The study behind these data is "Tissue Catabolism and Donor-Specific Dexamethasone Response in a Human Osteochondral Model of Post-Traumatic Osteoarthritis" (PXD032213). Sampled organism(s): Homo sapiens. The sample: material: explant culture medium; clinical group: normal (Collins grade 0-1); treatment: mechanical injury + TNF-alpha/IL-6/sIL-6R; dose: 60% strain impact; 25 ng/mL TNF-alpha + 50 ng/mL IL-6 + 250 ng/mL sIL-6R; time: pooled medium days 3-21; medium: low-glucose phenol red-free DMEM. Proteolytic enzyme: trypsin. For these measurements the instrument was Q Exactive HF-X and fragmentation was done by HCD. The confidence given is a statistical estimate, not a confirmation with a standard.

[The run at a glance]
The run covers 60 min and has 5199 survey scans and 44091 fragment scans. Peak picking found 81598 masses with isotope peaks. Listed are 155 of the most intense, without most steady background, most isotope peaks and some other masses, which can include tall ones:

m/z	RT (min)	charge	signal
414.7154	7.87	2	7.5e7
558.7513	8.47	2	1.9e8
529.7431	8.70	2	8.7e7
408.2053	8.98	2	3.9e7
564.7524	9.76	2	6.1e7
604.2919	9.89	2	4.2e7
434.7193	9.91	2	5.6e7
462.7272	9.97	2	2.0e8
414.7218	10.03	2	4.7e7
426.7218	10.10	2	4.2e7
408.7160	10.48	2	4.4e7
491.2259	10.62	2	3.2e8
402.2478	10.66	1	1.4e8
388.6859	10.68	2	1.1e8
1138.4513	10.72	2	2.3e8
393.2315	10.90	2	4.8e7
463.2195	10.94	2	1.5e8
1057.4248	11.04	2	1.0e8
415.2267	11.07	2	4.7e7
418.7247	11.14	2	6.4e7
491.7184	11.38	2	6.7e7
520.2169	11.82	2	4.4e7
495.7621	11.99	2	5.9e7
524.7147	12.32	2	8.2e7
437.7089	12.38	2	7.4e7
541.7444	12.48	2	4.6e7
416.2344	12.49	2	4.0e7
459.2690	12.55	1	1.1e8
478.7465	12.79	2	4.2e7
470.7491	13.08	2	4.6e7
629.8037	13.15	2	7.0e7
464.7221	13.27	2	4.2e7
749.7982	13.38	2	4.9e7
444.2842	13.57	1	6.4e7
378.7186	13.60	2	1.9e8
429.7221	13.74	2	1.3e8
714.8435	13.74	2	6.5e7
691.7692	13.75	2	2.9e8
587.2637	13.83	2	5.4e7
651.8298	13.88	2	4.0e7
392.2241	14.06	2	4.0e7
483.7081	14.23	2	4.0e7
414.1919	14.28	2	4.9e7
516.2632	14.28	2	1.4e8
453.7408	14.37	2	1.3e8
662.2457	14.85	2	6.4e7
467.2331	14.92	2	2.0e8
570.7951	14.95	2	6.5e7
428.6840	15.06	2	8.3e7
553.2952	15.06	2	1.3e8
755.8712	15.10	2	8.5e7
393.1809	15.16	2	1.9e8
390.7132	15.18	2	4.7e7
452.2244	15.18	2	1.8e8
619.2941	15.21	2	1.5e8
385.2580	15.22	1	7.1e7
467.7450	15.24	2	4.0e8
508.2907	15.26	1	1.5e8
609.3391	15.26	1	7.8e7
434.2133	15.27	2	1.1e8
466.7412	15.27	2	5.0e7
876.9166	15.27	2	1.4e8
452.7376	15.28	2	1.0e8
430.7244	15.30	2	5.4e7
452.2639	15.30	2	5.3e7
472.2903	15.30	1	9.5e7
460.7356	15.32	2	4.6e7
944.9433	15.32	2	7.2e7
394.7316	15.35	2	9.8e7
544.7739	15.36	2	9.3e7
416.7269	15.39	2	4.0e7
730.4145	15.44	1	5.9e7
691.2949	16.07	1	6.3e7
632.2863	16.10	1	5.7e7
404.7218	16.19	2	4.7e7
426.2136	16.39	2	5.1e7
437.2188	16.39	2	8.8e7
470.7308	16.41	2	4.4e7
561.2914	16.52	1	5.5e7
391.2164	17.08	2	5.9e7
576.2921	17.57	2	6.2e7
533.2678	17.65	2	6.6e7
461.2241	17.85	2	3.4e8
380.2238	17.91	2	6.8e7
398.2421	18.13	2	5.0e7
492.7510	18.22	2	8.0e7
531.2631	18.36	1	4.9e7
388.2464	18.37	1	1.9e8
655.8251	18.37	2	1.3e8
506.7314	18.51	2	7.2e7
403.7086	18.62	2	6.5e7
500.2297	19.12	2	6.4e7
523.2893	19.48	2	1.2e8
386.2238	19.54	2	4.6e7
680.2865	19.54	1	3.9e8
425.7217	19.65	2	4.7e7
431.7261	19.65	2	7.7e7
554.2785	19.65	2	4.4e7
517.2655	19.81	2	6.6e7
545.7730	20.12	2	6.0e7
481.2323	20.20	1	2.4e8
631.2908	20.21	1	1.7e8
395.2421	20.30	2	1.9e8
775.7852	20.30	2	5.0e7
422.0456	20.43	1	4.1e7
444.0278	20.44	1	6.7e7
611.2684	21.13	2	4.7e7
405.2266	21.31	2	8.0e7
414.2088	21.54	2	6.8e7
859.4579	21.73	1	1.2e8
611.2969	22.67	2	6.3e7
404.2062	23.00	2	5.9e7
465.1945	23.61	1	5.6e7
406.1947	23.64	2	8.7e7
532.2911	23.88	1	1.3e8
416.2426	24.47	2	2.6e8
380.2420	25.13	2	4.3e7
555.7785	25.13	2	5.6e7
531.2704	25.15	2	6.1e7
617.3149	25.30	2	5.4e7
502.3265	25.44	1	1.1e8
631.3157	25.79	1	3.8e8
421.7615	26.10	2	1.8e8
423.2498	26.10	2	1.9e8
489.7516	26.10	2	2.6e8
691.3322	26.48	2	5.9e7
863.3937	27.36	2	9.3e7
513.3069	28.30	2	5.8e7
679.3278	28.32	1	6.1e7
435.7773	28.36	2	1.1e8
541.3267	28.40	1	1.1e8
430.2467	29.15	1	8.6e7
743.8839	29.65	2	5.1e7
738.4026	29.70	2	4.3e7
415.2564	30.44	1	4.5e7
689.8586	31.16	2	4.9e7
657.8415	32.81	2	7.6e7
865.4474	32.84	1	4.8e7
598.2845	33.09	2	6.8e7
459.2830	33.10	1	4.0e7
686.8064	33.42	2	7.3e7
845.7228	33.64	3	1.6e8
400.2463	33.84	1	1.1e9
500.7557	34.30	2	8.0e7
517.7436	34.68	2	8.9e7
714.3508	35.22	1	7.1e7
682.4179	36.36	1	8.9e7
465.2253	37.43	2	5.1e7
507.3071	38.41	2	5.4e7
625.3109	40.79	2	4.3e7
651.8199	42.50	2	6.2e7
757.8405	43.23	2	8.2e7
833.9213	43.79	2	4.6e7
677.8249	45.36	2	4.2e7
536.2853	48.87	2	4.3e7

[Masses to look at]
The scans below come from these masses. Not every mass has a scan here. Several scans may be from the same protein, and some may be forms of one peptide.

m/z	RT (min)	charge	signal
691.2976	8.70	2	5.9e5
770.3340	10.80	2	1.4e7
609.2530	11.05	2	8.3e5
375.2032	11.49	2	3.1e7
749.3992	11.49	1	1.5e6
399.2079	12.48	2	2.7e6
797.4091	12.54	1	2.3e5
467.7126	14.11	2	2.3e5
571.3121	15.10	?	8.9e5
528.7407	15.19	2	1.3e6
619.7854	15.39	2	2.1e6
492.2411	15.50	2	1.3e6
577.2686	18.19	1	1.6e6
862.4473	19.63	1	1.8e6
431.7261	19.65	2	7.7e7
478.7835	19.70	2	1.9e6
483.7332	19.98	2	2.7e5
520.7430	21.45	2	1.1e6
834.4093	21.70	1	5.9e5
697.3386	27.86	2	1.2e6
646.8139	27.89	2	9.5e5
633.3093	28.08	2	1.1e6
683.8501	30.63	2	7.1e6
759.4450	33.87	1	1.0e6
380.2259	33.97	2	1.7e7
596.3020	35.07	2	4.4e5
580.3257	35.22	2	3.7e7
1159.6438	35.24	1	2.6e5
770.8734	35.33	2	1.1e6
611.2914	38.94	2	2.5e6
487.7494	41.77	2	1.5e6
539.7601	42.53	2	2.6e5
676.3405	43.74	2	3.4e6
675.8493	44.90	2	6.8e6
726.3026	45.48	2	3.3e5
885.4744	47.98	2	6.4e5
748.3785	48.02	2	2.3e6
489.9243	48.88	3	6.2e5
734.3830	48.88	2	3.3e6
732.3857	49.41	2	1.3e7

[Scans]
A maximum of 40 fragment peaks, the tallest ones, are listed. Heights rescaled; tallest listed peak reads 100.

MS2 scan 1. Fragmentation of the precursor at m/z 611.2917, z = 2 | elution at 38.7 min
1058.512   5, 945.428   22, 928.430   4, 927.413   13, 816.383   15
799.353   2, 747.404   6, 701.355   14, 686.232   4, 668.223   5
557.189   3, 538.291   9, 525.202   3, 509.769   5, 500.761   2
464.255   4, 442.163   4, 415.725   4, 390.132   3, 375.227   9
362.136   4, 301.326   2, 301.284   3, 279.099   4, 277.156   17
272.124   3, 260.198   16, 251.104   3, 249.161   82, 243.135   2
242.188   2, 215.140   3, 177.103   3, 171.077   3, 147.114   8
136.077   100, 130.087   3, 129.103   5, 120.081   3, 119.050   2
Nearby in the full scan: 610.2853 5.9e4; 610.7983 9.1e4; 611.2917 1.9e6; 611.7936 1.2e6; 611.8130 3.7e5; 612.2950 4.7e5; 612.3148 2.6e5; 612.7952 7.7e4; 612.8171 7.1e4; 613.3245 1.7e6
Possible peptides:
1. YLEN[+0.9840]YYDLK [secure]
Protein: Stromelysin-1 (MMP3, P08254)
Interpreted peaks: 136.077 is imm. Y, 249.161 is a2, 945.428 is y7, 277.156 is b2, 260.198 is y2, 816.383 is y6, 701.355 is y5, 927.413 is y7-H2O, 375.227 is y3, 538.291 is y4, 147.114 is y1, 1058.512 is y8, 129.103 is y1-H2O, 442.163 is int(N[+0.9840]YY), 279.099 is int(N[+0.9840]Y), 557.189 is int(N[+0.9840]YYD), 130.087 is y1-NH3, 251.104 is int(N[+0.9840]Y-CO), 215.140 is int(LE-CO), 242.188 is y2-H2O, 243.135 is int(LE), 799.353 is y6-NH3

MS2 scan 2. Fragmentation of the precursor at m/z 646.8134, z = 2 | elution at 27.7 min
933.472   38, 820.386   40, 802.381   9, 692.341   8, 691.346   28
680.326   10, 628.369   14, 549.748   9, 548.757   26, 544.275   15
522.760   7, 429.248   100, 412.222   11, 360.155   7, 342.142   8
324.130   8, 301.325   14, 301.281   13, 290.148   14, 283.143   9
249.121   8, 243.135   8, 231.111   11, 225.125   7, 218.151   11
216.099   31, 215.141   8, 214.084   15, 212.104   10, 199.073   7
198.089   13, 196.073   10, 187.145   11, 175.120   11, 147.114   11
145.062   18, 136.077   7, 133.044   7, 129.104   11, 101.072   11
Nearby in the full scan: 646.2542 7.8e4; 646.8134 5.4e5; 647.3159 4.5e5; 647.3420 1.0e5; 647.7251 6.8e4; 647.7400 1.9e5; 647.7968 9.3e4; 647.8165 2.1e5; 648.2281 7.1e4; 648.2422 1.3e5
Possible peptides:
1. GSSQLEFDPNAK [secure]
Protein: Stromelysin-1 (MMP3, P08254)
Interpreted peaks: 429.248 is y4, 820.386 is y7, 933.472 is y8, 216.099 is int(SQ), 691.346 is y6, 145.062 is b2, 544.275 is y5, 214.084 is b3-H2O, 198.089 is int(SQ-H2O), 147.114 is y1, 218.151 is y2, 412.222 is y4-NH3, 101.072 is imm. Q, 129.104 is y1-H2O, 212.104 is int(PN), 802.381 is y7-H2O, 283.143 is int(PNA), 342.142 is b4-H2O, 215.141 is int(LE-CO), 243.135 is int(LE), 360.155 is b4, 225.125 is int(LE-H2O), 522.760 is y9-NH3^2

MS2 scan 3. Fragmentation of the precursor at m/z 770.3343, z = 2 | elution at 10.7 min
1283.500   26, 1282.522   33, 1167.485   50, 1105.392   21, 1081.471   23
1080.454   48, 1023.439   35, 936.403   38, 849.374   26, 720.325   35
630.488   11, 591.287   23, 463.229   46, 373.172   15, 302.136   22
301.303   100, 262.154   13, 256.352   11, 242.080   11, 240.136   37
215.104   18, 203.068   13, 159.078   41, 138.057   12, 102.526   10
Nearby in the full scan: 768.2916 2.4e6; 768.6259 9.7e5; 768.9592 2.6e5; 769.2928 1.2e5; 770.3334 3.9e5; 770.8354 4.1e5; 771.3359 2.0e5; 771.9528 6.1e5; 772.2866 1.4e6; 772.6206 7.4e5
Possible peptides:
1. ASVDSGSSEEQGGSSR [secure]
Protein: Polymeric immunoglobulin receptor (PIGR, P01833)
Interpreted peaks: 1167.485 is y12, 1080.454 is y11, 463.229 is y5, 159.078 is b2, 936.403 is y9, 240.136 is b3-H2O, 720.325 is y7, 1023.439 is y10, 1282.522 is y13, 849.374 is y8, 591.287 is y6, 302.136 is int(SVD), 215.104 is int(VD), 373.172 is b4, 203.068 is int(DS), 262.154 is y2

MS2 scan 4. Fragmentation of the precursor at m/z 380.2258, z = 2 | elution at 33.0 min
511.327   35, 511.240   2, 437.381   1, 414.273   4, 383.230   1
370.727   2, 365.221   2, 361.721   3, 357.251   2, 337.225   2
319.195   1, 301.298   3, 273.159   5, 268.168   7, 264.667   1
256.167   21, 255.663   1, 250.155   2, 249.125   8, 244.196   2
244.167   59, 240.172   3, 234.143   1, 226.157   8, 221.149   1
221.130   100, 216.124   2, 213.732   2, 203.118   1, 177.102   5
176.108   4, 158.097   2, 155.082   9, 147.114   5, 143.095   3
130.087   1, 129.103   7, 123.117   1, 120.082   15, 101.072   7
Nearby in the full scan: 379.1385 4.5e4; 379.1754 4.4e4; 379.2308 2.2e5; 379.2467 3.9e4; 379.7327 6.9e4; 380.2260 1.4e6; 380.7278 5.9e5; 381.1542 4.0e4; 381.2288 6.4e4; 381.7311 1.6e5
Possible peptides:
1. TFPGIPK [secure]
Protein: Stromelysin-1 (MMP3, P08254)
Interpreted peaks: 221.130 is a2, 244.167 is y2, 511.327 is y5, 256.167 is y5^2, 120.082 is imm. F, 155.082 is int(PG), 226.157 is y2-H2O, 249.125 is b2, 268.168 is int(PGI), 129.103 is y1-H2O, 147.114 is y1, 414.273 is y4, 357.251 is y3, 365.221 is int(PGIP), 130.087 is y1-NH3

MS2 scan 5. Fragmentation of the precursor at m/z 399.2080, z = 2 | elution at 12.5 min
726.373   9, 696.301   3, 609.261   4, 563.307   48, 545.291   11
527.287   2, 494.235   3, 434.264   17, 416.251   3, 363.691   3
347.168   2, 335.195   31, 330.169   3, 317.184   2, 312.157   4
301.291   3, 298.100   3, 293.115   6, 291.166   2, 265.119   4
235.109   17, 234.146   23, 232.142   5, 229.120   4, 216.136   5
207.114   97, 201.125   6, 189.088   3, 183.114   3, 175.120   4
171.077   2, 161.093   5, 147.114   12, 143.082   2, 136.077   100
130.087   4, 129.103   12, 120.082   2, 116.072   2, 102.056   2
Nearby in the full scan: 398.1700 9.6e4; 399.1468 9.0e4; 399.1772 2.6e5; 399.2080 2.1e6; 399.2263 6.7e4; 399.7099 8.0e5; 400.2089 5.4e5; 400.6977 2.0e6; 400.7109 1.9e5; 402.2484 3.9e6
Possible peptides:
1. AYEVTSK [secure]
Protein: Stromelysin-1 (MMP3, P08254)
Interpreted peaks: 136.077 is imm. Y, 207.114 is a2, 563.307 is y5, 335.195 is y3, 234.146 is y2, 434.264 is y4, 235.109 is b2, 147.114 is y1, 129.103 is y1-H2O, 545.291 is y5-H2O, 726.373 is y6, 293.115 is int(YE), 201.125 is int(VT), 216.136 is y2-H2O, 161.093 is int(TS-CO), 130.087 is y1-NH3, 265.119 is int(YE-CO), 229.120 is int(EV), 312.157 is int(EVT-H2O), 183.114 is int(VT-H2O), 189.088 is int(TS), 363.691 is y6^2, 330.169 is int(EVT), 416.251 is y4-H2O, 171.077 is int(TS-H2O), 102.056 is imm. E, 317.184 is y3-H2O

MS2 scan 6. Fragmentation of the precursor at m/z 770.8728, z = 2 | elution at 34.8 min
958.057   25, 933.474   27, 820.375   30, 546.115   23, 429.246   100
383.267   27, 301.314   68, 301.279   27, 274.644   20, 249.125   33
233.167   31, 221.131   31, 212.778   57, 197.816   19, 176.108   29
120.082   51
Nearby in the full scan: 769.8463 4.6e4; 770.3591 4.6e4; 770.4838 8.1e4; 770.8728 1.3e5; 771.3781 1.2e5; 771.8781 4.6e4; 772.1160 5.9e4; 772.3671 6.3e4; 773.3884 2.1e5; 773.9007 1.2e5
Compared with scan 2, this peptide measures about 248.12 Da heavier. The peaks in common include that scan's y4, y7 and y8.
Possible peptides:
1. FTGSSQLEFDPNAK [probable]
Protein: Stromelysin-1 (MMP3, P08254)
Interpreted peaks: 429.246 is y4, 120.082 is imm. F, 249.125 is b2, 221.131 is a2, 820.375 is y7, 933.474 is y8

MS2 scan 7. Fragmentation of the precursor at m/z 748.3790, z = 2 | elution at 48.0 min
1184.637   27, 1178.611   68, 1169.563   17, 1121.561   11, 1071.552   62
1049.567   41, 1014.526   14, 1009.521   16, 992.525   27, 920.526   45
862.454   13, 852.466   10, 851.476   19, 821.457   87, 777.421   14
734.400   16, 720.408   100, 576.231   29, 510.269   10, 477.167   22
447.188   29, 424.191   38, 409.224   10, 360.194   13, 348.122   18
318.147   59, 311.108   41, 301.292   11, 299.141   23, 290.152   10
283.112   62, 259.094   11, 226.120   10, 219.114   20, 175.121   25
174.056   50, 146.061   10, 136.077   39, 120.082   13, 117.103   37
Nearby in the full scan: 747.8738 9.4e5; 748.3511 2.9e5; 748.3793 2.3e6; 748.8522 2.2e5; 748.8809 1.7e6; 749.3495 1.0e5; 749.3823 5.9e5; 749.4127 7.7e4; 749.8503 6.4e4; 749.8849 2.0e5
Possible peptides:
1. VW[+31.9898]EEVTPLTFSR [probable]
Protein: Stromelysin-1 (MMP3, P08254) (or a close relative)
Interpreted peaks: 720.408 is y6, 821.457 is y7, 1178.611 is y10, 318.147 is b2, 920.526 is y8, 1049.567 is y9, 447.188 is b3, 576.231 is b4, 175.121 is y1, 477.167 is int(W[+31.9898]EE), 348.122 is int(W[+31.9898]E), 120.082 is imm. F, 259.094 is int(EE), 409.224 is y3, 290.152 is a2, 510.269 is y4

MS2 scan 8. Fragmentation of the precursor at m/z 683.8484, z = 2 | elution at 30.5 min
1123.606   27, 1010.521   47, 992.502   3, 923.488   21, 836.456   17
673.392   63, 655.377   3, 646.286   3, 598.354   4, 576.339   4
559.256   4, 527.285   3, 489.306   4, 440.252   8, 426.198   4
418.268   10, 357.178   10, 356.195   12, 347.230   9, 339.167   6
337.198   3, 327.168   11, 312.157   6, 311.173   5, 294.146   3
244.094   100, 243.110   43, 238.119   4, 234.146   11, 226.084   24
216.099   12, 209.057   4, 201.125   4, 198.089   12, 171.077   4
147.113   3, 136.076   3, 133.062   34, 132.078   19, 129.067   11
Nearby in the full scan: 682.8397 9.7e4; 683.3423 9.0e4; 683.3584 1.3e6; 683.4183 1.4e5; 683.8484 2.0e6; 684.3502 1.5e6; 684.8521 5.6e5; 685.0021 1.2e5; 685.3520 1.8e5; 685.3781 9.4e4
Possible peptides:
1. N[+0.9840]QLSSYPSAALSK [favoured]
2. NQ[+0.9840]LSSYPSAALSK [outside chance]
Protein: Chondroadherin (CHAD, O15335)
Interpreted peaks for the first candidate: 244.094 is b2, 673.392 is y7, 1010.521 is y10, 1123.606 is y11, 226.084 is b2-H2O, 923.488 is y9, 836.456 is y8, 216.099 is a2, 234.146 is y2, 327.168 is int(PSAA), 418.268 is y4, 357.178 is b3, 347.230 is y3, 440.252 is int(PSAAL), 339.167 is b3-H2O, 426.198 is b4-H2O, 489.306 is y5, 201.125 is int(LS), 576.339 is y6, 527.285 is int(PSAALS), 992.502 is y10-H2O, 147.113 is y1, 655.377 is y7-H2O, 337.198 is y7^2, 136.076 is imm. Y

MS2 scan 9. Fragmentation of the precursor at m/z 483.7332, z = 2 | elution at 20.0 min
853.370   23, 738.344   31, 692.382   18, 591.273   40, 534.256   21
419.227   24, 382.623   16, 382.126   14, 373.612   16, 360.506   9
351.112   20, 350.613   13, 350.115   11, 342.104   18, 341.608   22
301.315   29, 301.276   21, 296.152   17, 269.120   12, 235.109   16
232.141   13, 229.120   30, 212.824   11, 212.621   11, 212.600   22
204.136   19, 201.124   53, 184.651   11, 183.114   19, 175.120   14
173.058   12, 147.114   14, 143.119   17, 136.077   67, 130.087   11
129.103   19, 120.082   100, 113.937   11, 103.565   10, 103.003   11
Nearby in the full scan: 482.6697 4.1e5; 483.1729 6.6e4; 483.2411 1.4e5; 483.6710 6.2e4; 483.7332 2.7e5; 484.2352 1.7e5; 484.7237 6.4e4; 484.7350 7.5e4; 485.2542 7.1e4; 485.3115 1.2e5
Possible peptides:
1. LDFGN[+0.9840]SQGK [secure]
Protein: Gamma-glutamylcyclotransferase (GGCT, O75223)
Interpreted peaks: 120.082 is imm. F, 201.124 is a2, 591.273 is y6, 738.344 is y7, 229.120 is b2, 419.227 is y4, 853.370 is y8, 534.256 is y5, 129.103 is y1-H2O, 204.136 is y2, 147.114 is y1, 173.058 is int(GN[+0.9840]), 130.087 is y1-NH3

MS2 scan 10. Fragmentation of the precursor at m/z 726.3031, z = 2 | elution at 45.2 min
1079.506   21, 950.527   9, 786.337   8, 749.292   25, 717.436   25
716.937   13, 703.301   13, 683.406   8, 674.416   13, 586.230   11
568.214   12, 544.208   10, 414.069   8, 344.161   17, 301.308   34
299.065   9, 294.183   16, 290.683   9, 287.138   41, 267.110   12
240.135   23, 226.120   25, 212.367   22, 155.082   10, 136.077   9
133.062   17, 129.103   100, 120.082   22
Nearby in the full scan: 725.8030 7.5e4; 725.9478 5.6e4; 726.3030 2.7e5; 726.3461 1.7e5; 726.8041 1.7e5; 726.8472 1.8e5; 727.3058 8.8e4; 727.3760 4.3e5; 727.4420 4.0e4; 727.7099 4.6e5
Possible peptides:
1. EHGDFYPFDGPGN [secure]
Protein: Stromelysin-1 (MMP3, P08254)
Interpreted peaks: 287.138 is y3, 749.292 is b6, 120.082 is imm. F, 344.161 is y4, 133.062 is y1, 703.301 is y7, 267.110 is b2, 568.214 is b5-H2O, 586.230 is b5, 136.077 is imm. Y

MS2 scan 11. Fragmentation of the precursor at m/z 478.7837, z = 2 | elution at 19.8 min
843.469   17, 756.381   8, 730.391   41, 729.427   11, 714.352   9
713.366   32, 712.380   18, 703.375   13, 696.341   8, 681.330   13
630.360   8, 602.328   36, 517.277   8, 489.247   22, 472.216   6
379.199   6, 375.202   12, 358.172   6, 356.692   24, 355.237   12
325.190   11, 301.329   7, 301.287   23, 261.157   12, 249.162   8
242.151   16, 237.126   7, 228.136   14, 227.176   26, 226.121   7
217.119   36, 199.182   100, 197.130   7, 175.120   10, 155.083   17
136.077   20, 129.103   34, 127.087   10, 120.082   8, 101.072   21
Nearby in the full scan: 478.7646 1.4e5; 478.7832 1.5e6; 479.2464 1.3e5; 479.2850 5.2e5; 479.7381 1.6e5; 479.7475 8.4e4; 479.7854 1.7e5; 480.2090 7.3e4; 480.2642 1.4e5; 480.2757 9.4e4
Possible peptides:
1. ILQLNNNK [secure]
Protein: Chondroadherin (CHAD, O15335)
Interpreted peaks: 199.182 is a2, 730.391 is y6, 602.328 is y5, 129.103 is y1-H2O, 713.366 is y6-NH3, 227.176 is b2, 489.247 is y4, 101.072 is imm. Q, 843.469 is y7, 242.151 is int(LQ), 228.136 is int(LN), 261.157 is y2, 355.237 is b3, 375.202 is y3, 358.172 is y3-NH3, 472.216 is y4-NH3

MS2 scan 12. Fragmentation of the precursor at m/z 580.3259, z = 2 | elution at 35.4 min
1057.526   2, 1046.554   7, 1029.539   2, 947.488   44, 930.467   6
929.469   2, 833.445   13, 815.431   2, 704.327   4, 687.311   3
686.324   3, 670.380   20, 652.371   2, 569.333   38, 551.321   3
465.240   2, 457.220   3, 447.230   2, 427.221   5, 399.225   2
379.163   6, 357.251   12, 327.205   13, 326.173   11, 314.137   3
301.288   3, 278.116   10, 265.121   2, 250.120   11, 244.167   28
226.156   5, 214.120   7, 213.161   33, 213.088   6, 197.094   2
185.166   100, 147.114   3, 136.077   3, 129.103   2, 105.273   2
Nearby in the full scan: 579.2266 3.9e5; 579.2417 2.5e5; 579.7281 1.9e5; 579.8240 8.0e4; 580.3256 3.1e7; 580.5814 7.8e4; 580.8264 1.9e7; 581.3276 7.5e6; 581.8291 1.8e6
Possible peptides:
1. IVNYTPDLPK [secure]
Protein: Stromelysin-1 (MMP3, P08254)
Interpreted peaks: 185.166 is a2, 947.488 is y8, 569.333 is y5, 213.161 is b2, 244.167 is y2, 670.380 is y6, 833.445 is y7, 327.205 is b3, 357.251 is y3, 250.120 is int(NY-CO), 326.173 is int(PDL), 278.116 is int(NY), 1046.554 is y9, 214.120 is int(VN), 379.163 is int(NYT), 213.088 is int(PD), 930.467 is y8-NH3, 226.156 is y2-H2O, 427.221 is int(TPDL), 136.077 is imm. Y, 147.114 is y1, 314.137 is int(TPD), 551.321 is y5-H2O, 929.469 is y8-H2O, 1029.539 is y9-NH3, 129.103 is y1-H2O, 815.431 is y7-H2O, 265.121 is int(YT), 465.240 is y8-H2O^2, 652.371 is y6-H2O

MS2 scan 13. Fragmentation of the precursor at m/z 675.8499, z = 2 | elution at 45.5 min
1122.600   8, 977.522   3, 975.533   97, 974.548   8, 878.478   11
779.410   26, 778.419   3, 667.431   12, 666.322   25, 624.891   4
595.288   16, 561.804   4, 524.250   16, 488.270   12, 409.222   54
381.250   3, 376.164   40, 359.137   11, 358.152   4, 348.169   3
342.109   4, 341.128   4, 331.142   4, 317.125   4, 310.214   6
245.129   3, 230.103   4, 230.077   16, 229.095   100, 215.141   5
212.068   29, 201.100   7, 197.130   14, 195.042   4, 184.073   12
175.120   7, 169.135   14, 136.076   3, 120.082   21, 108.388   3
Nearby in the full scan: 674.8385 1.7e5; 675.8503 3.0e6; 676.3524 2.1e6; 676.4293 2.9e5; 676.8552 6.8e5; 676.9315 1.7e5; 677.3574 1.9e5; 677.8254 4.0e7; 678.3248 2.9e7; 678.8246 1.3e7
Possible peptides:
1. NNFPVLAAN[+0.9840]SFR [secure]
Protein: Chondroadherin (CHAD, O15335)
Interpreted peaks: 229.095 is b2, 975.533 is y9, 409.222 is y3, 376.164 is b3, 212.068 is b2-NH3, 779.410 is y7, 666.322 is y6, 120.082 is imm. F, 595.288 is y5, 524.250 is y4, 197.130 is int(PV), 169.135 is int(PV-CO), 488.270 is y9^2, 359.137 is b3-NH3, 878.478 is y8, 1122.600 is y10, 201.100 is a2, 175.120 is y1, 310.214 is int(PVL), 358.152 is b3-H2O, 561.804 is y10^2, 245.129 is int(FP), 381.250 is int(PVLA), 348.169 is a3

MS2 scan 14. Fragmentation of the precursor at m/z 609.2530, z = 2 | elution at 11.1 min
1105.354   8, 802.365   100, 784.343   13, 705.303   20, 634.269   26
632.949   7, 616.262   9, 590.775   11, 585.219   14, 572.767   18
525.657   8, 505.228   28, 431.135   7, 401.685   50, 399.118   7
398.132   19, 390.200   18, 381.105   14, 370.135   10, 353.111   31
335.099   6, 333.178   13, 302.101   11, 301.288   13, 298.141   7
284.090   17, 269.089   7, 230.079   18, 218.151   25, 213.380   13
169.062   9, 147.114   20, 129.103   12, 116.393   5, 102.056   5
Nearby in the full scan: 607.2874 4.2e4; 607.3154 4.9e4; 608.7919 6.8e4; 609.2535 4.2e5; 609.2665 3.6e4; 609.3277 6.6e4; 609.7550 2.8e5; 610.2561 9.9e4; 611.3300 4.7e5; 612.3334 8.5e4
Possible peptides:
1. EGN[+0.9840]NPAEN[+0.9840]GDAK [probable]
Protein: Non-histone chromosomal protein HMG-17 (HMGN2, P05204)
Interpreted peaks: 802.365 is y8, 401.685 is y8^2, 505.228 is y5, 634.269 is y6, 218.151 is y2, 705.303 is y7, 147.114 is y1, 398.132 is b4-H2O, 230.079 is int(N[+0.9840]N), 390.200 is y4, 284.090 is b3-H2O, 585.219 is int(PAEN[+0.9840]GD), 333.178 is y3, 129.103 is y1-H2O, 302.101 is b3, 616.262 is y6-H2O, 169.062 is b2-H2O, 399.118 is b4-NH3, 298.141 is int(PAE), 102.056 is a1

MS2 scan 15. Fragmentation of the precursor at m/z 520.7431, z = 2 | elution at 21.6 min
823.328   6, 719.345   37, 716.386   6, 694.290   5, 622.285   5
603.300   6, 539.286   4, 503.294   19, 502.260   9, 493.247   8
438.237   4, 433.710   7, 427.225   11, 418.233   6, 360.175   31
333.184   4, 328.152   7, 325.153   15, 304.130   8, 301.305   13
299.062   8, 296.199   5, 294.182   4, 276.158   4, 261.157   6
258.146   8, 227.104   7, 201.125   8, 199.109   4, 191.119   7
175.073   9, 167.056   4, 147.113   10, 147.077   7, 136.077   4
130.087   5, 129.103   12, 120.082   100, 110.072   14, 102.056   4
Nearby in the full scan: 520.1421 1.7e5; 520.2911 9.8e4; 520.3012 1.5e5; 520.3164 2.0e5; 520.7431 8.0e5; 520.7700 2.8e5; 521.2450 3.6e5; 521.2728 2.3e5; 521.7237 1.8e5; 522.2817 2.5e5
Possible peptides:
1. SSFPETMNK [secure]
Protein: Protein LEG1 homolog (LEG1, Q6P5S2)
Interpreted peaks: 120.082 is imm. F, 719.345 is y6, 360.175 is y6^2, 129.103 is y1-H2O, 147.113 is y1, 175.073 is b2, 493.247 is y4, 304.130 is b3-H2O, 147.077 is a2, 433.710 is y7^2, 227.104 is int(PE), 328.152 is int(PET), 261.157 is y2, 622.285 is y5, 130.087 is y1-NH3, 199.109 is int(PE-CO), 102.056 is imm. E

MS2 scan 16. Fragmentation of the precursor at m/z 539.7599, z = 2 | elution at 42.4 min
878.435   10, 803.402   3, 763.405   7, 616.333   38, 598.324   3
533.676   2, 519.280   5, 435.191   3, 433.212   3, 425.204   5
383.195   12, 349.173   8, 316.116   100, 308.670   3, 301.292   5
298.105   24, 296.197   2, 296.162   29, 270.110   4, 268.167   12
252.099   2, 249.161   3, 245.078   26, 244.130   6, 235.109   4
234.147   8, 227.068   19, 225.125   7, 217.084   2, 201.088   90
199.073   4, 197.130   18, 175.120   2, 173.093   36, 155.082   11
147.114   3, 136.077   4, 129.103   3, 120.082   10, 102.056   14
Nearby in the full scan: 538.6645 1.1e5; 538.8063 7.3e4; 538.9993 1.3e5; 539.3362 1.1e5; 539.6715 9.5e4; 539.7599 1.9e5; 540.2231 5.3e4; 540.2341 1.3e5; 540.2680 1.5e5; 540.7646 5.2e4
Possible peptides:
1. AEDFPGIDSK [secure]
Protein: Stromelysin-1 (MMP3, P08254)
Interpreted peaks: 316.116 is b3, 201.088 is b2, 616.333 is y6, 173.093 is a2, 245.078 is int(ED), 298.105 is b3-H2O, 227.068 is int(ED-H2O), 102.056 is imm. E, 268.167 is int(PGI), 383.195 is int(PGID), 155.082 is int(PG), 120.082 is imm. F, 878.435 is y8, 234.147 is y2, 349.173 is y3, 763.405 is y7, 519.280 is y5, 598.324 is y6-H2O, 129.103 is y1-H2O, 308.670 is y6^2, 147.114 is y1, 217.084 is int(ED-CO)

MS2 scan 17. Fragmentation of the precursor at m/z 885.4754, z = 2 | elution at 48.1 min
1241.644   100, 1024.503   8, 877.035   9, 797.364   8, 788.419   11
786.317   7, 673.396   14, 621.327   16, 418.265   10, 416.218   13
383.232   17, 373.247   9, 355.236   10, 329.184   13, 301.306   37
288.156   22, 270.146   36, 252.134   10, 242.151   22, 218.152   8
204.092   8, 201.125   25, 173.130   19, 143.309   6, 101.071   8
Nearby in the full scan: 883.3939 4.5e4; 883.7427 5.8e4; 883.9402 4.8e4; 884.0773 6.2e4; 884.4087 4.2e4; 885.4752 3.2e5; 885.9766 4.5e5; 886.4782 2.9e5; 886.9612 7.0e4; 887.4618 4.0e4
Possible peptides:
1. LSSLQPGALDDVENLAK [probable]
Protein: Chondroadherin (CHAD, O15335)
Interpreted peaks: 1241.644 is y12, 270.146 is b3-H2O, 201.125 is b2, 242.151 is int(LQ), 288.156 is b3, 173.130 is a2, 383.232 is b4-H2O, 621.327 is y12^2, 673.396 is y6, 329.184 is int(SLQ), 416.218 is int(SSLQ), 788.419 is y7, 101.071 is imm. Q, 218.152 is y2

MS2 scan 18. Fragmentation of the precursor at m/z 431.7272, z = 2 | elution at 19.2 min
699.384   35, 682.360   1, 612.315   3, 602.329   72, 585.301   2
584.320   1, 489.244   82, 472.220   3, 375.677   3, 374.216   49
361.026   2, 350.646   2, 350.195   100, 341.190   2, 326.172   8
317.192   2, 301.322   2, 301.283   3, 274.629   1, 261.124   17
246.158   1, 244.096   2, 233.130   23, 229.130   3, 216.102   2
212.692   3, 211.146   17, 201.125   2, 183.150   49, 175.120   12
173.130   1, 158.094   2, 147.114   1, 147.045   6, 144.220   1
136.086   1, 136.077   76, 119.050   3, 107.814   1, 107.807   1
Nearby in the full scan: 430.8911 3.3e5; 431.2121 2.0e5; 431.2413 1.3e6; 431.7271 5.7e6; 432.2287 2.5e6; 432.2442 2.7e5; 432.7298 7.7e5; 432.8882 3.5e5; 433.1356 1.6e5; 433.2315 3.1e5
Possible peptides:
1. YPLDGAAR [secure]
Protein: Stromelysin-1 (MMP3, P08254)
Interpreted peaks: 350.195 is y7^2, 489.244 is y5, 136.077 is imm. Y, 602.329 is y6, 374.216 is y4, 183.150 is int(PL-CO), 699.384 is y7, 233.130 is a2, 211.146 is int(PL), 261.124 is b2, 175.120 is y1, 326.172 is int(PLD), 229.130 is y2-NH3, 472.220 is y5-NH3, 244.096 is int(DGA), 341.190 is y7-H2O^2, 158.094 is y1-NH3, 317.192 is y3, 585.301 is y6-NH3, 682.360 is y7-NH3, 246.158 is y2, 584.320 is y6-H2O

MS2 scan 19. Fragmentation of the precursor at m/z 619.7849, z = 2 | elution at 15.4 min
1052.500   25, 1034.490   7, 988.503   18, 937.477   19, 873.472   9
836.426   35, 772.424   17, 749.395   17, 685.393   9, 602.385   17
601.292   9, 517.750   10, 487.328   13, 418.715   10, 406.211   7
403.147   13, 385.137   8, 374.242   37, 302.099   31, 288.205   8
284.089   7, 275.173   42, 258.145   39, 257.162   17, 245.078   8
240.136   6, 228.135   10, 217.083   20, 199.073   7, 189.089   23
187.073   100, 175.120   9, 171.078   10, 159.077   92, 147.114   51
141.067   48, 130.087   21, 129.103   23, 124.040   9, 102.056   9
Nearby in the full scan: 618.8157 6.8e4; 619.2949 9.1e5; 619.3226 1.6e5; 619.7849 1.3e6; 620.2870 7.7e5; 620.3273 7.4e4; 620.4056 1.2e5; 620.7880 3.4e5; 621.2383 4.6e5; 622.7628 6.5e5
Possible peptides:
1. GEDTSM[+15.9949]N[+0.9840]LVQK [secure]
Protein: Stromelysin-1 (MMP3, P08254)
Interpreted peaks: 187.073 is b2, 159.077 is a2, 147.114 is y1, 275.173 is y2, 258.145 is y2-NH3, 374.242 is y3, 836.426 is y7, 302.099 is b3, 1052.500 is y9, 189.089 is int(TS), 129.103 is y1-H2O, 130.087 is y1-NH3, 217.083 is int(DT), 937.477 is y8, 988.503 is y9-CH4SO, 749.395 is y6, 257.162 is y2-H2O, 772.424 is y7-CH4SO, 403.147 is b4, 487.328 is y4, 228.135 is int(VQ), 171.078 is int(TS-H2O), 517.750 is y9-H2O^2, 418.715 is y7^2, 685.393 is y6-CH4SO, 102.056 is imm. E, 873.472 is y8-CH4SO, 385.137 is b4-H2O, 245.078 is int(ED), 1034.490 is y9-H2O, 199.073 is int(DT-H2O), 284.089 is b3-H2O

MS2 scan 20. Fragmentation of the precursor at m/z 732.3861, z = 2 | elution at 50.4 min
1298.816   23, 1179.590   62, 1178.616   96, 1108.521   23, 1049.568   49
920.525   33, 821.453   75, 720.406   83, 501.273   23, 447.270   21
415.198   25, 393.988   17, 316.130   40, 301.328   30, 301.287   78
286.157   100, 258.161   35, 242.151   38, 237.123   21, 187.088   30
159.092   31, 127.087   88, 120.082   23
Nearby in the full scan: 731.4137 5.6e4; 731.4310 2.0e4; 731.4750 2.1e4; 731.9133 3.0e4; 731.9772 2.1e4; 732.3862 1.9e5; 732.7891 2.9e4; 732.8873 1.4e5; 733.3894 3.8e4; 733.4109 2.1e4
Against scan 7, the neutral mass is about 31.99 Da lighter. Shared peaks include that scan's y6, y7, y8, y9 and y10. Moved by the same mass: scan 7's b2 to 286.157, b3 to 415.198.
Possible peptides:
1. VWEEVTPLTFSR [probable]
Protein: Stromelysin-1 (MMP3, P08254) (or a close relative)
Interpreted peaks: 286.157 is b2, 1178.616 is y10, 720.406 is y6, 821.453 is y7, 1049.568 is y9, 316.130 is int(WE), 258.161 is a2, 920.525 is y8, 159.092 is imm. W, 415.198 is b3, 120.082 is imm. F

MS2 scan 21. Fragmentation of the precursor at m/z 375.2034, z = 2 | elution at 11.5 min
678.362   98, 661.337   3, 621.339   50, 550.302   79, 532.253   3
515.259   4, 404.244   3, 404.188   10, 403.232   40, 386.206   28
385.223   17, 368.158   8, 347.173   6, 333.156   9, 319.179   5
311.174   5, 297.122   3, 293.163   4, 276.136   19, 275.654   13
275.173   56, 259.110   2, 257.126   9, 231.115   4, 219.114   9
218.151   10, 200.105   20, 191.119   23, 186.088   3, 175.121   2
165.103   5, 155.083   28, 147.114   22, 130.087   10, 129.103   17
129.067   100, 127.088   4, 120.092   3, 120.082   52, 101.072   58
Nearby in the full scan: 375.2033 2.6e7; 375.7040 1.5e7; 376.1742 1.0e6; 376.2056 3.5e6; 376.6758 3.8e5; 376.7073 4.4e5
Possible peptides:
1. AGAFQGAK [secure]
Protein: Chondroadherin (CHAD, O15335)
Interpreted peaks: 129.067 is b2, 678.362 is y7, 550.302 is y5, 101.072 is a2, 275.173 is y3, 120.082 is imm. F, 621.339 is y6, 403.232 is y4, 386.206 is y4-NH3, 191.119 is int(AF-CO), 147.114 is y1, 200.105 is b3, 276.136 is int(FQ), 385.223 is y4-H2O, 129.103 is y1-H2O, 275.654 is y5^2, 218.151 is y2, 130.087 is y1-NH3, 257.126 is int(QGA), 333.156 is int(FQG), 219.114 is int(AF), 347.173 is b4, 311.174 is y6^2, 319.179 is a4, 661.337 is y7-NH3, 186.088 is int(QG), 532.253 is b6

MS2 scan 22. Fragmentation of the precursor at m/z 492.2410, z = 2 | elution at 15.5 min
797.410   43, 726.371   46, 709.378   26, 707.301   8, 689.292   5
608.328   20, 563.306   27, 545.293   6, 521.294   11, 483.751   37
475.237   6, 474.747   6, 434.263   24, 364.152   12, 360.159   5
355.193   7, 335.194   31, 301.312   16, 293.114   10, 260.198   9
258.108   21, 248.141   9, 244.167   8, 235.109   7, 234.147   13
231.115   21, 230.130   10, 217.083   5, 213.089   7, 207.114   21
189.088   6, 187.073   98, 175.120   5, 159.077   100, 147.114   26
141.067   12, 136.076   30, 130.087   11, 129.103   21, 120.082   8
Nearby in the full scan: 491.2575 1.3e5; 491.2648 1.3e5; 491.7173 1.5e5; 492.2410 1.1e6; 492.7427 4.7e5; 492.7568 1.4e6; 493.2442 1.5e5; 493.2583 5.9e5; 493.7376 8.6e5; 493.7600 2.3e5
Relative to scan 5, this peptide measures about 186.07 Da heavier. Recurring here: scan 5's y1, y2, y3, y4, y5 and y6.
Possible peptides:
1. DAAYEVTSK [secure]
Protein: Stromelysin-1 (MMP3, P08254)
Interpreted peaks: 159.077 is a2, 187.073 is b2, 726.371 is y6, 797.410 is y7, 335.194 is y3, 136.076 is imm. Y, 563.306 is y5, 147.114 is y1, 434.263 is y4, 258.108 is b3, 129.103 is y1-H2O, 207.114 is int(AY-CO), 234.147 is y2, 364.152 is int(AYE), 130.087 is y1-NH3, 293.114 is int(YE), 235.109 is int(AY), 545.293 is y5-H2O, 189.088 is int(TS)

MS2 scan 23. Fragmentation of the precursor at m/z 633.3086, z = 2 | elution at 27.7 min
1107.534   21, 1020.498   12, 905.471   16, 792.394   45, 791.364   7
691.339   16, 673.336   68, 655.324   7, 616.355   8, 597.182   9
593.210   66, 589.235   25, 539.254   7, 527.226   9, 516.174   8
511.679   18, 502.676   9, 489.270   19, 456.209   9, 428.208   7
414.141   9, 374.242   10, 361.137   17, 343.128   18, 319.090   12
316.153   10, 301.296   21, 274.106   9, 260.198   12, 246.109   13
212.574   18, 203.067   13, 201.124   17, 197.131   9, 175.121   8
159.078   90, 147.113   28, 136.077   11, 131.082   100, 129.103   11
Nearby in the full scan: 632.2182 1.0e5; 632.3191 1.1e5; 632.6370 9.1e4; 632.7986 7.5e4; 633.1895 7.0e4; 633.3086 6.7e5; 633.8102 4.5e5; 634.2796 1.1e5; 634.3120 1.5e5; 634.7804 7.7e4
Possible peptides: not identified

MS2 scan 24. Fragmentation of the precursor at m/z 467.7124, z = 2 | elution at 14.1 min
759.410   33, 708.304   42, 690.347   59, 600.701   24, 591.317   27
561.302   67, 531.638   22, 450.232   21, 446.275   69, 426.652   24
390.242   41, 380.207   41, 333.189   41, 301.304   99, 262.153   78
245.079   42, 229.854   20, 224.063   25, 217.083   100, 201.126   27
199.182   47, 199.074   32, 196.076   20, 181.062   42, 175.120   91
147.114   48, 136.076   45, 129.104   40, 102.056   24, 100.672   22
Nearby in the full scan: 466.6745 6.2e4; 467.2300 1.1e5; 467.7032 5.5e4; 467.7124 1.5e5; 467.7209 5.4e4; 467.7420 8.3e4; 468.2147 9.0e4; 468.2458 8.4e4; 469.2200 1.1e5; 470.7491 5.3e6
Possible peptides:
1. DEEDIASR [secure]
Protein: SPARC-related modular calcium-binding protein 2 (SMOC2, Q9H3U7)
Interpreted peaks: 217.083 is a2, 175.120 is y1, 262.153 is y2, 446.275 is y4, 561.302 is y5, 690.347 is y6, 245.079 is b2, 333.189 is y3, 102.056 is imm. E

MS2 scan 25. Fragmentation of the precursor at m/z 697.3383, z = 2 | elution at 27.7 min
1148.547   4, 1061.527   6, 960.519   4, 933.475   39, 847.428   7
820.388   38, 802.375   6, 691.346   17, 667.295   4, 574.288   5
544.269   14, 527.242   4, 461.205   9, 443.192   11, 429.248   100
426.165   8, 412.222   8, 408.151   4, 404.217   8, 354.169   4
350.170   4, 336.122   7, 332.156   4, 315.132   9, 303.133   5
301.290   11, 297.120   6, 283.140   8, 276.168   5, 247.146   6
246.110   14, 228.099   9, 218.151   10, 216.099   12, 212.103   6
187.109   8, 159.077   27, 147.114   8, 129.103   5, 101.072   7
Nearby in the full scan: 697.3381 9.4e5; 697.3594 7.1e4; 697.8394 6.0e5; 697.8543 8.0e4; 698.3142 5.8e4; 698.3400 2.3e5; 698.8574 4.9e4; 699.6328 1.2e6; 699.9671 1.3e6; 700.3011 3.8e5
Compared with scan 2, the neutral mass is about 101.05 Da heavier. The two peak together, so the shorter may have broken off the longer in the ion source. Shared peaks include scan 2's y1, y2, y4, y6, y7 and y8. Moved by the same mass: scan 2's b2 to 246.110 (b3 here), b4 to 461.205 (b5 here).
Possible peptides:
1. TGSSQLEFDPNAK [secure]
Protein: Stromelysin-1 (MMP3, P08254)
Interpreted peaks: 429.248 is y4, 933.475 is y8, 820.388 is y7, 159.077 is b2, 691.346 is y6, 246.110 is b3, 216.099 is int(SQ), 443.192 is b5-H2O, 218.151 is y2, 315.132 is b4-H2O, 228.099 is b3-H2O, 461.205 is b5, 283.140 is int(PNA), 412.222 is y4-NH3, 147.114 is y1, 101.072 is imm. Q, 802.375 is y7-H2O, 212.103 is int(PN), 1061.527 is y9, 574.288 is b6, 303.133 is int(SSQ), 129.103 is y1-H2O

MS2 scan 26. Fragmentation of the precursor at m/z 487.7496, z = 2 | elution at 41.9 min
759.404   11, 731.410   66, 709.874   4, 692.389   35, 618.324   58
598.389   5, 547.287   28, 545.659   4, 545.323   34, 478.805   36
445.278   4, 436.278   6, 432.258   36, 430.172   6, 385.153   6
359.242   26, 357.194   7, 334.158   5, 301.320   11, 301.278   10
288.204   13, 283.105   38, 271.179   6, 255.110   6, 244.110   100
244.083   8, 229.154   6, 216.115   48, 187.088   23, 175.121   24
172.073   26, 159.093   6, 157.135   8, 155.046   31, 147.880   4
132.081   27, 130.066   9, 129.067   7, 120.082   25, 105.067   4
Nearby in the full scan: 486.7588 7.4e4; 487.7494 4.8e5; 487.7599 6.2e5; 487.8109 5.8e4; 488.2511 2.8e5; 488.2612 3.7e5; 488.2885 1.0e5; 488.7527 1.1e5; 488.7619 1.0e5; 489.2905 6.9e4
Possible peptides:
1. GNQ[-17.0265]FWAIR [favoured]
2. GN[-17.0265]QFWAIR [outside chance]
Protein: Stromelysin-1 (MMP3, P08254), if the peptide is right
Interpreted peaks for the first candidate: 283.105 is b3, 692.389 is y5, 545.323 is y4, 155.046 is b2-NH3, 359.242 is y3, 172.073 is b2, 120.082 is imm. F, 175.121 is y1, 288.204 is y2, 255.110 is a3, 271.179 is y2-NH3, 430.172 is b4, 159.093 is imm. W

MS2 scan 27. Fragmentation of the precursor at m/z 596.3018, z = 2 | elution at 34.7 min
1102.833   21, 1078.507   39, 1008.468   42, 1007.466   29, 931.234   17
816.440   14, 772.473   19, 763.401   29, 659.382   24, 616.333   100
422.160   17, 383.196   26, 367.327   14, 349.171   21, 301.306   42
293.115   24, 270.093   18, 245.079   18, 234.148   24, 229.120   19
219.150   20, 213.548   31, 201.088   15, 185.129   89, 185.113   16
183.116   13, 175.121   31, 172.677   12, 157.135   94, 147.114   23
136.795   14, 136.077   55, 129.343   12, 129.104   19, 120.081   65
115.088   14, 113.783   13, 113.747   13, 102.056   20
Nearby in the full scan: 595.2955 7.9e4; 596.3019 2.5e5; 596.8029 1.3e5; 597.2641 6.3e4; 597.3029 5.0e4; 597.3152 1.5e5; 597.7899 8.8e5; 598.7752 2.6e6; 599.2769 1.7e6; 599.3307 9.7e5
Against scan 16, this peptide measures about 113.08 Da heavier. Shared peaks include that scan's y1, y2, y3, y6 and y7.
Possible peptides:
1. IAEDFPGIDSK [secure]
Protein: Stromelysin-1 (MMP3, P08254)
Interpreted peaks: 616.333 is y6, 157.135 is a2, 185.129 is b2, 120.081 is imm. F, 1078.507 is y10, 763.401 is y7, 1007.466 is y9, 383.196 is int(PGID), 234.148 is y2, 147.114 is y1, 349.171 is y3, 102.056 is imm. E, 229.120 is int(ID), 129.104 is y1-H2O, 245.079 is int(ED), 201.088 is int(AE)

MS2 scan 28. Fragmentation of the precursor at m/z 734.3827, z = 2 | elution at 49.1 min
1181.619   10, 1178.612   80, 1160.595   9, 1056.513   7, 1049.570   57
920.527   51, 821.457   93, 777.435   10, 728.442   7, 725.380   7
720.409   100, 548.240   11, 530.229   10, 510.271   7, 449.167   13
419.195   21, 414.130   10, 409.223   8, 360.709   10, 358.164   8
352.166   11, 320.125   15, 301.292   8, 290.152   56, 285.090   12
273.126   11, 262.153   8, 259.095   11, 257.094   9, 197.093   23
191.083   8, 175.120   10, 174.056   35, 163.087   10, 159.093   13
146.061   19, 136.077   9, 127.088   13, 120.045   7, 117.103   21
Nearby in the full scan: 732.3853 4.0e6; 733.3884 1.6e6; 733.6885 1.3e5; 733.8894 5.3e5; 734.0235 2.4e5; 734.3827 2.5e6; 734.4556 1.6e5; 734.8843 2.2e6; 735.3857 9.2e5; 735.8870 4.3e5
Relative to scan 20, this peptide measures about 3.99 Da heavier. Shared peaks include scan 20's y6, y7, y8, y9 and y10. Shifted by that mass: scan 20's b2 to 290.152, b3 to 419.195.
Possible peptides:
1. VW[+3.9949]EEVTPLTFSR [probable]
Protein: Stromelysin-1 (MMP3, P08254) (or a close relative)
Interpreted peaks: 720.409 is y6, 821.457 is y7, 1178.612 is y10, 1049.570 is y9, 290.152 is b2, 920.527 is y8, 419.195 is b3, 320.125 is int(W[+3.9949]E), 159.093 is imm. W, 449.167 is int(W[+3.9949]EE), 548.240 is b4, 259.095 is int(EE), 175.120 is y1, 360.709 is y6^2, 530.229 is b4-H2O, 1160.595 is y10-H2O, 262.153 is y2, 358.164 is int(EEV), 409.223 is y3, 510.271 is y4, 725.380 is precursor-H2O^2

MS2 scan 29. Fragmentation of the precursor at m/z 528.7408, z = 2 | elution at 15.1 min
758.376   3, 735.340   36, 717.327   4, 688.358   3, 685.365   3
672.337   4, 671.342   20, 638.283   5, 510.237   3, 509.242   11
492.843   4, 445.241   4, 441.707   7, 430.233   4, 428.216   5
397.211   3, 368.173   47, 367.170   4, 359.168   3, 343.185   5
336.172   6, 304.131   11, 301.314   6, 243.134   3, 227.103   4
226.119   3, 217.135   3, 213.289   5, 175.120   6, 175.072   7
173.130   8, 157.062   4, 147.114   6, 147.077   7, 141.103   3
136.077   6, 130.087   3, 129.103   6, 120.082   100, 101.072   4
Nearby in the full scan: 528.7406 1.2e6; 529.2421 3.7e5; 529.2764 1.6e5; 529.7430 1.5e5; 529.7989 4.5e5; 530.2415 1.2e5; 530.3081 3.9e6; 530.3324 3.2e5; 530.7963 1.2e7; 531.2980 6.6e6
Relative to scan 15, this peptide measures about 16.00 Da heavier. Recurring here: scan 15's b2 and y1. Shifted by that mass, divided by the ion's charge: that scan's y4 to 509.242, y5 to 638.283, y6 to 735.340, y6^2 to 368.173, y7^2 to 441.707.
Possible peptides:
1. SSFPETM[+15.9949]NK [secure]
Protein: Protein LEG1 homolog (LEG1, Q6P5S2)
Interpreted peaks: 120.082 is imm. F, 368.173 is y6^2, 735.340 is y6, 671.342 is y6-CH4SO, 304.131 is b3-H2O, 509.242 is y4, 147.077 is a2, 441.707 is y7^2, 175.072 is b2, 336.172 is y6-CH4SO^2, 147.114 is y1, 129.103 is y1-H2O, 638.283 is y5, 227.103 is int(PE), 445.241 is y4-CH4SO, 157.062 is b2-H2O, 717.327 is y6-H2O, 359.168 is y6-H2O^2, 130.087 is y1-NH3

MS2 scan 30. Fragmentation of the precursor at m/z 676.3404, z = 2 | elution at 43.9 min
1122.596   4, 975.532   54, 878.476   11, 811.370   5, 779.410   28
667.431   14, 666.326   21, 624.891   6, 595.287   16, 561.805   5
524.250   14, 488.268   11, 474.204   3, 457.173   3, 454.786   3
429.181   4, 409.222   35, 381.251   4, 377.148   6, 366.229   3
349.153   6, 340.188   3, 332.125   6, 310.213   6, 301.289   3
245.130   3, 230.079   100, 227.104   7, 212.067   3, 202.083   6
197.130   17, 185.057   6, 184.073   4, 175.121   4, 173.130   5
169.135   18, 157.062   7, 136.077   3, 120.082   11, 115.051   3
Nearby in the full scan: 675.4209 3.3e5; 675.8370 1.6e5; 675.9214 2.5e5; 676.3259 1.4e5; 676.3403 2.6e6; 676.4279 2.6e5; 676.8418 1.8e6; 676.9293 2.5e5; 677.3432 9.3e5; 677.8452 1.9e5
Compared with scan 13, this peptide measures about 0.98 Da heavier. Recurring here: scan 13's y5, y6, y7, y8, y9, y9^2, y10 and y10^2. Moved by the same mass: scan 13's b2 to 230.079, b3 to 377.148.
Possible peptides:
1. NN[+0.9840]FPVLAAN[+0.9840]SFR [favoured]
2. N[+0.9840]NFPVLAAN[+0.9840]SFR [outside chance]
Protein: Chondroadherin (CHAD, O15335)
Interpreted peaks for the first candidate: 230.079 is b2, 975.532 is y9, 409.222 is y3, 779.410 is y7, 666.326 is y6, 169.135 is int(PV-CO), 197.130 is int(PV), 595.287 is y5, 524.250 is y4, 878.476 is y8, 120.082 is imm. F, 488.268 is y9^2, 310.213 is int(PVL), 349.153 is a3, 202.083 is a2, 377.148 is b3, 561.805 is y10^2, 175.121 is y1, 381.251 is int(PVLA), 1122.596 is y10, 212.067 is b2-H2O, 245.130 is int(FP), 457.173 is b4-NH3, 474.204 is b4

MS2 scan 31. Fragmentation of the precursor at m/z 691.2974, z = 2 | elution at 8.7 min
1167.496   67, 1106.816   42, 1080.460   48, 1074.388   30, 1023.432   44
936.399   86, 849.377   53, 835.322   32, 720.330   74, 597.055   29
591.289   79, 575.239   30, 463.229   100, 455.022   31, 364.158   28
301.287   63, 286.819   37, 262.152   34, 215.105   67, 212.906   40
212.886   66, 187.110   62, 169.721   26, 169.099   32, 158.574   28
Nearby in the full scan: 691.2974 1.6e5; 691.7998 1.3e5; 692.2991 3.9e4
Relative to scan 3, the neutral mass is about 158.07 Da lighter. The peaks in common include that scan's y5, y6, y7, y8, y9, y10, y11 and y12. Moved by the same mass: that scan's b4 to 215.105 (b2 here).
Possible peptides:
1. VDSGSSEEQGGSSR [secure]
Protein: Polymeric immunoglobulin receptor (PIGR, P01833)
Interpreted peaks: 463.229 is y5, 936.399 is y9, 591.289 is y6, 720.330 is y7, 215.105 is b2, 1167.496 is y12, 187.110 is a2, 849.377 is y8, 1080.460 is y11, 1023.432 is y10, 262.152 is y2, 575.239 is y12-H2O^2

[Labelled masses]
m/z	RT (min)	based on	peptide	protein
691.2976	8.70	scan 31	VDSGSSEEQGGSSR	PIGR
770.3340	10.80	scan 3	ASVDSGSSEEQGGSSR	PIGR
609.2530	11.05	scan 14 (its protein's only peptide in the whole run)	EGN[+0.9840]NPAEN[+0.9840]GDAK	HMGN2 (rests on one peptide)
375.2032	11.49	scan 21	AGAFQGAK	CHAD
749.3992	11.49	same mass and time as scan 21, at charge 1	AGAFQGAK	CHAD
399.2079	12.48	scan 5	AYEVTSK	MMP3
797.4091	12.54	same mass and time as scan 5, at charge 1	AYEVTSK	MMP3
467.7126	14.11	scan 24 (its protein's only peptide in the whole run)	DEEDIASR	SMOC2 (rests on one peptide)
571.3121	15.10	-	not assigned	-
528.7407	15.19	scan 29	SSFPETM[+15.9949]NK	LEG1
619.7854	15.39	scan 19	GEDTSM[+15.9949]N[+0.9840]LVQK	MMP3
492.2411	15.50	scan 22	DAAYEVTSK	MMP3
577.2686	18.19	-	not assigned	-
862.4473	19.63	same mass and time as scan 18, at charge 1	YPLDGAAR	MMP3
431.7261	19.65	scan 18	YPLDGAAR	MMP3
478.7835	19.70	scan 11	ILQLNNNK	CHAD
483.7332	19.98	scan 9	LDFGN[+0.9840]SQGK	GGCT
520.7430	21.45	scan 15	SSFPETMNK	LEG1
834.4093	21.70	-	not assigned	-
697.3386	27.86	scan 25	TGSSQLEFDPNAK	MMP3
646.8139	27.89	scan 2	GSSQLEFDPNAK	MMP3
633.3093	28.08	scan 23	not assigned	-
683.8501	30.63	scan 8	N[+0.9840]QLSSYPSAALSK (site uncertain)	CHAD
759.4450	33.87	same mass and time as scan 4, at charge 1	TFPGIPK	MMP3
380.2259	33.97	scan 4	TFPGIPK	MMP3
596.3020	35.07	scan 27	IAEDFPGIDSK	MMP3
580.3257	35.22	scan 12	IVNYTPDLPK	MMP3
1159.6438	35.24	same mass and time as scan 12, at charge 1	IVNYTPDLPK	MMP3
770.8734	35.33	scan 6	FTGSSQLEFDPNAK	MMP3
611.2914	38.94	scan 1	YLEN[+0.9840]YYDLK	MMP3
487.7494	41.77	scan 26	GNQ[-17.0265]FWAIR (uncertain)	MMP3, if the peptide is right
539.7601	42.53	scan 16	AEDFPGIDSK	MMP3
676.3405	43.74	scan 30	NN[+0.9840]FPVLAAN[+0.9840]SFR (site uncertain)	CHAD
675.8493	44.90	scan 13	NNFPVLAAN[+0.9840]SFR	CHAD
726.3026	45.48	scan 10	EHGDFYPFDGPGN	MMP3
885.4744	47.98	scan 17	LSSLQPGALDDVENLAK	CHAD
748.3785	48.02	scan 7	VW[+31.9898]EEVTPLTFSR	MMP3 (or a close relative)
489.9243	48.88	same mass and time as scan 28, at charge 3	VW[+3.9949]EEVTPLTFSR	MMP3 (or a close relative)
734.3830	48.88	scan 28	VW[+3.9949]EEVTPLTFSR	MMP3 (or a close relative)
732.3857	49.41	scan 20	VWEEVTPLTFSR	MMP3 (or a close relative)

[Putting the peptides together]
- Scans 1, 2, 4, 5, 6, 7, 10, 12, 16, 18, 19, 20, 22, 25, 27 and 28: 14 peptides of Stromelysin-1 (MMP3, P08254). These scans cover residues 18-45, 102-108, 118-127, 140-151, 167-179, 341-349, 426-436 and 450-463 of its 477 residues. 1 of the peptides could also come from a close relative. Scan 26 may belong here too.
- Scans 3 and 31: 2 peptides of Polymeric immunoglobulin receptor (PIGR, P01833). These scans cover residues 623-638 of its 764 residues.
- Scans 8, 11, 13, 17, 21 and 30: 5 peptides of Chondroadherin (CHAD, O15335). These scans cover residues 61-72, 151-158, 164-171, 183-199 and 205-217 of its 359 residues.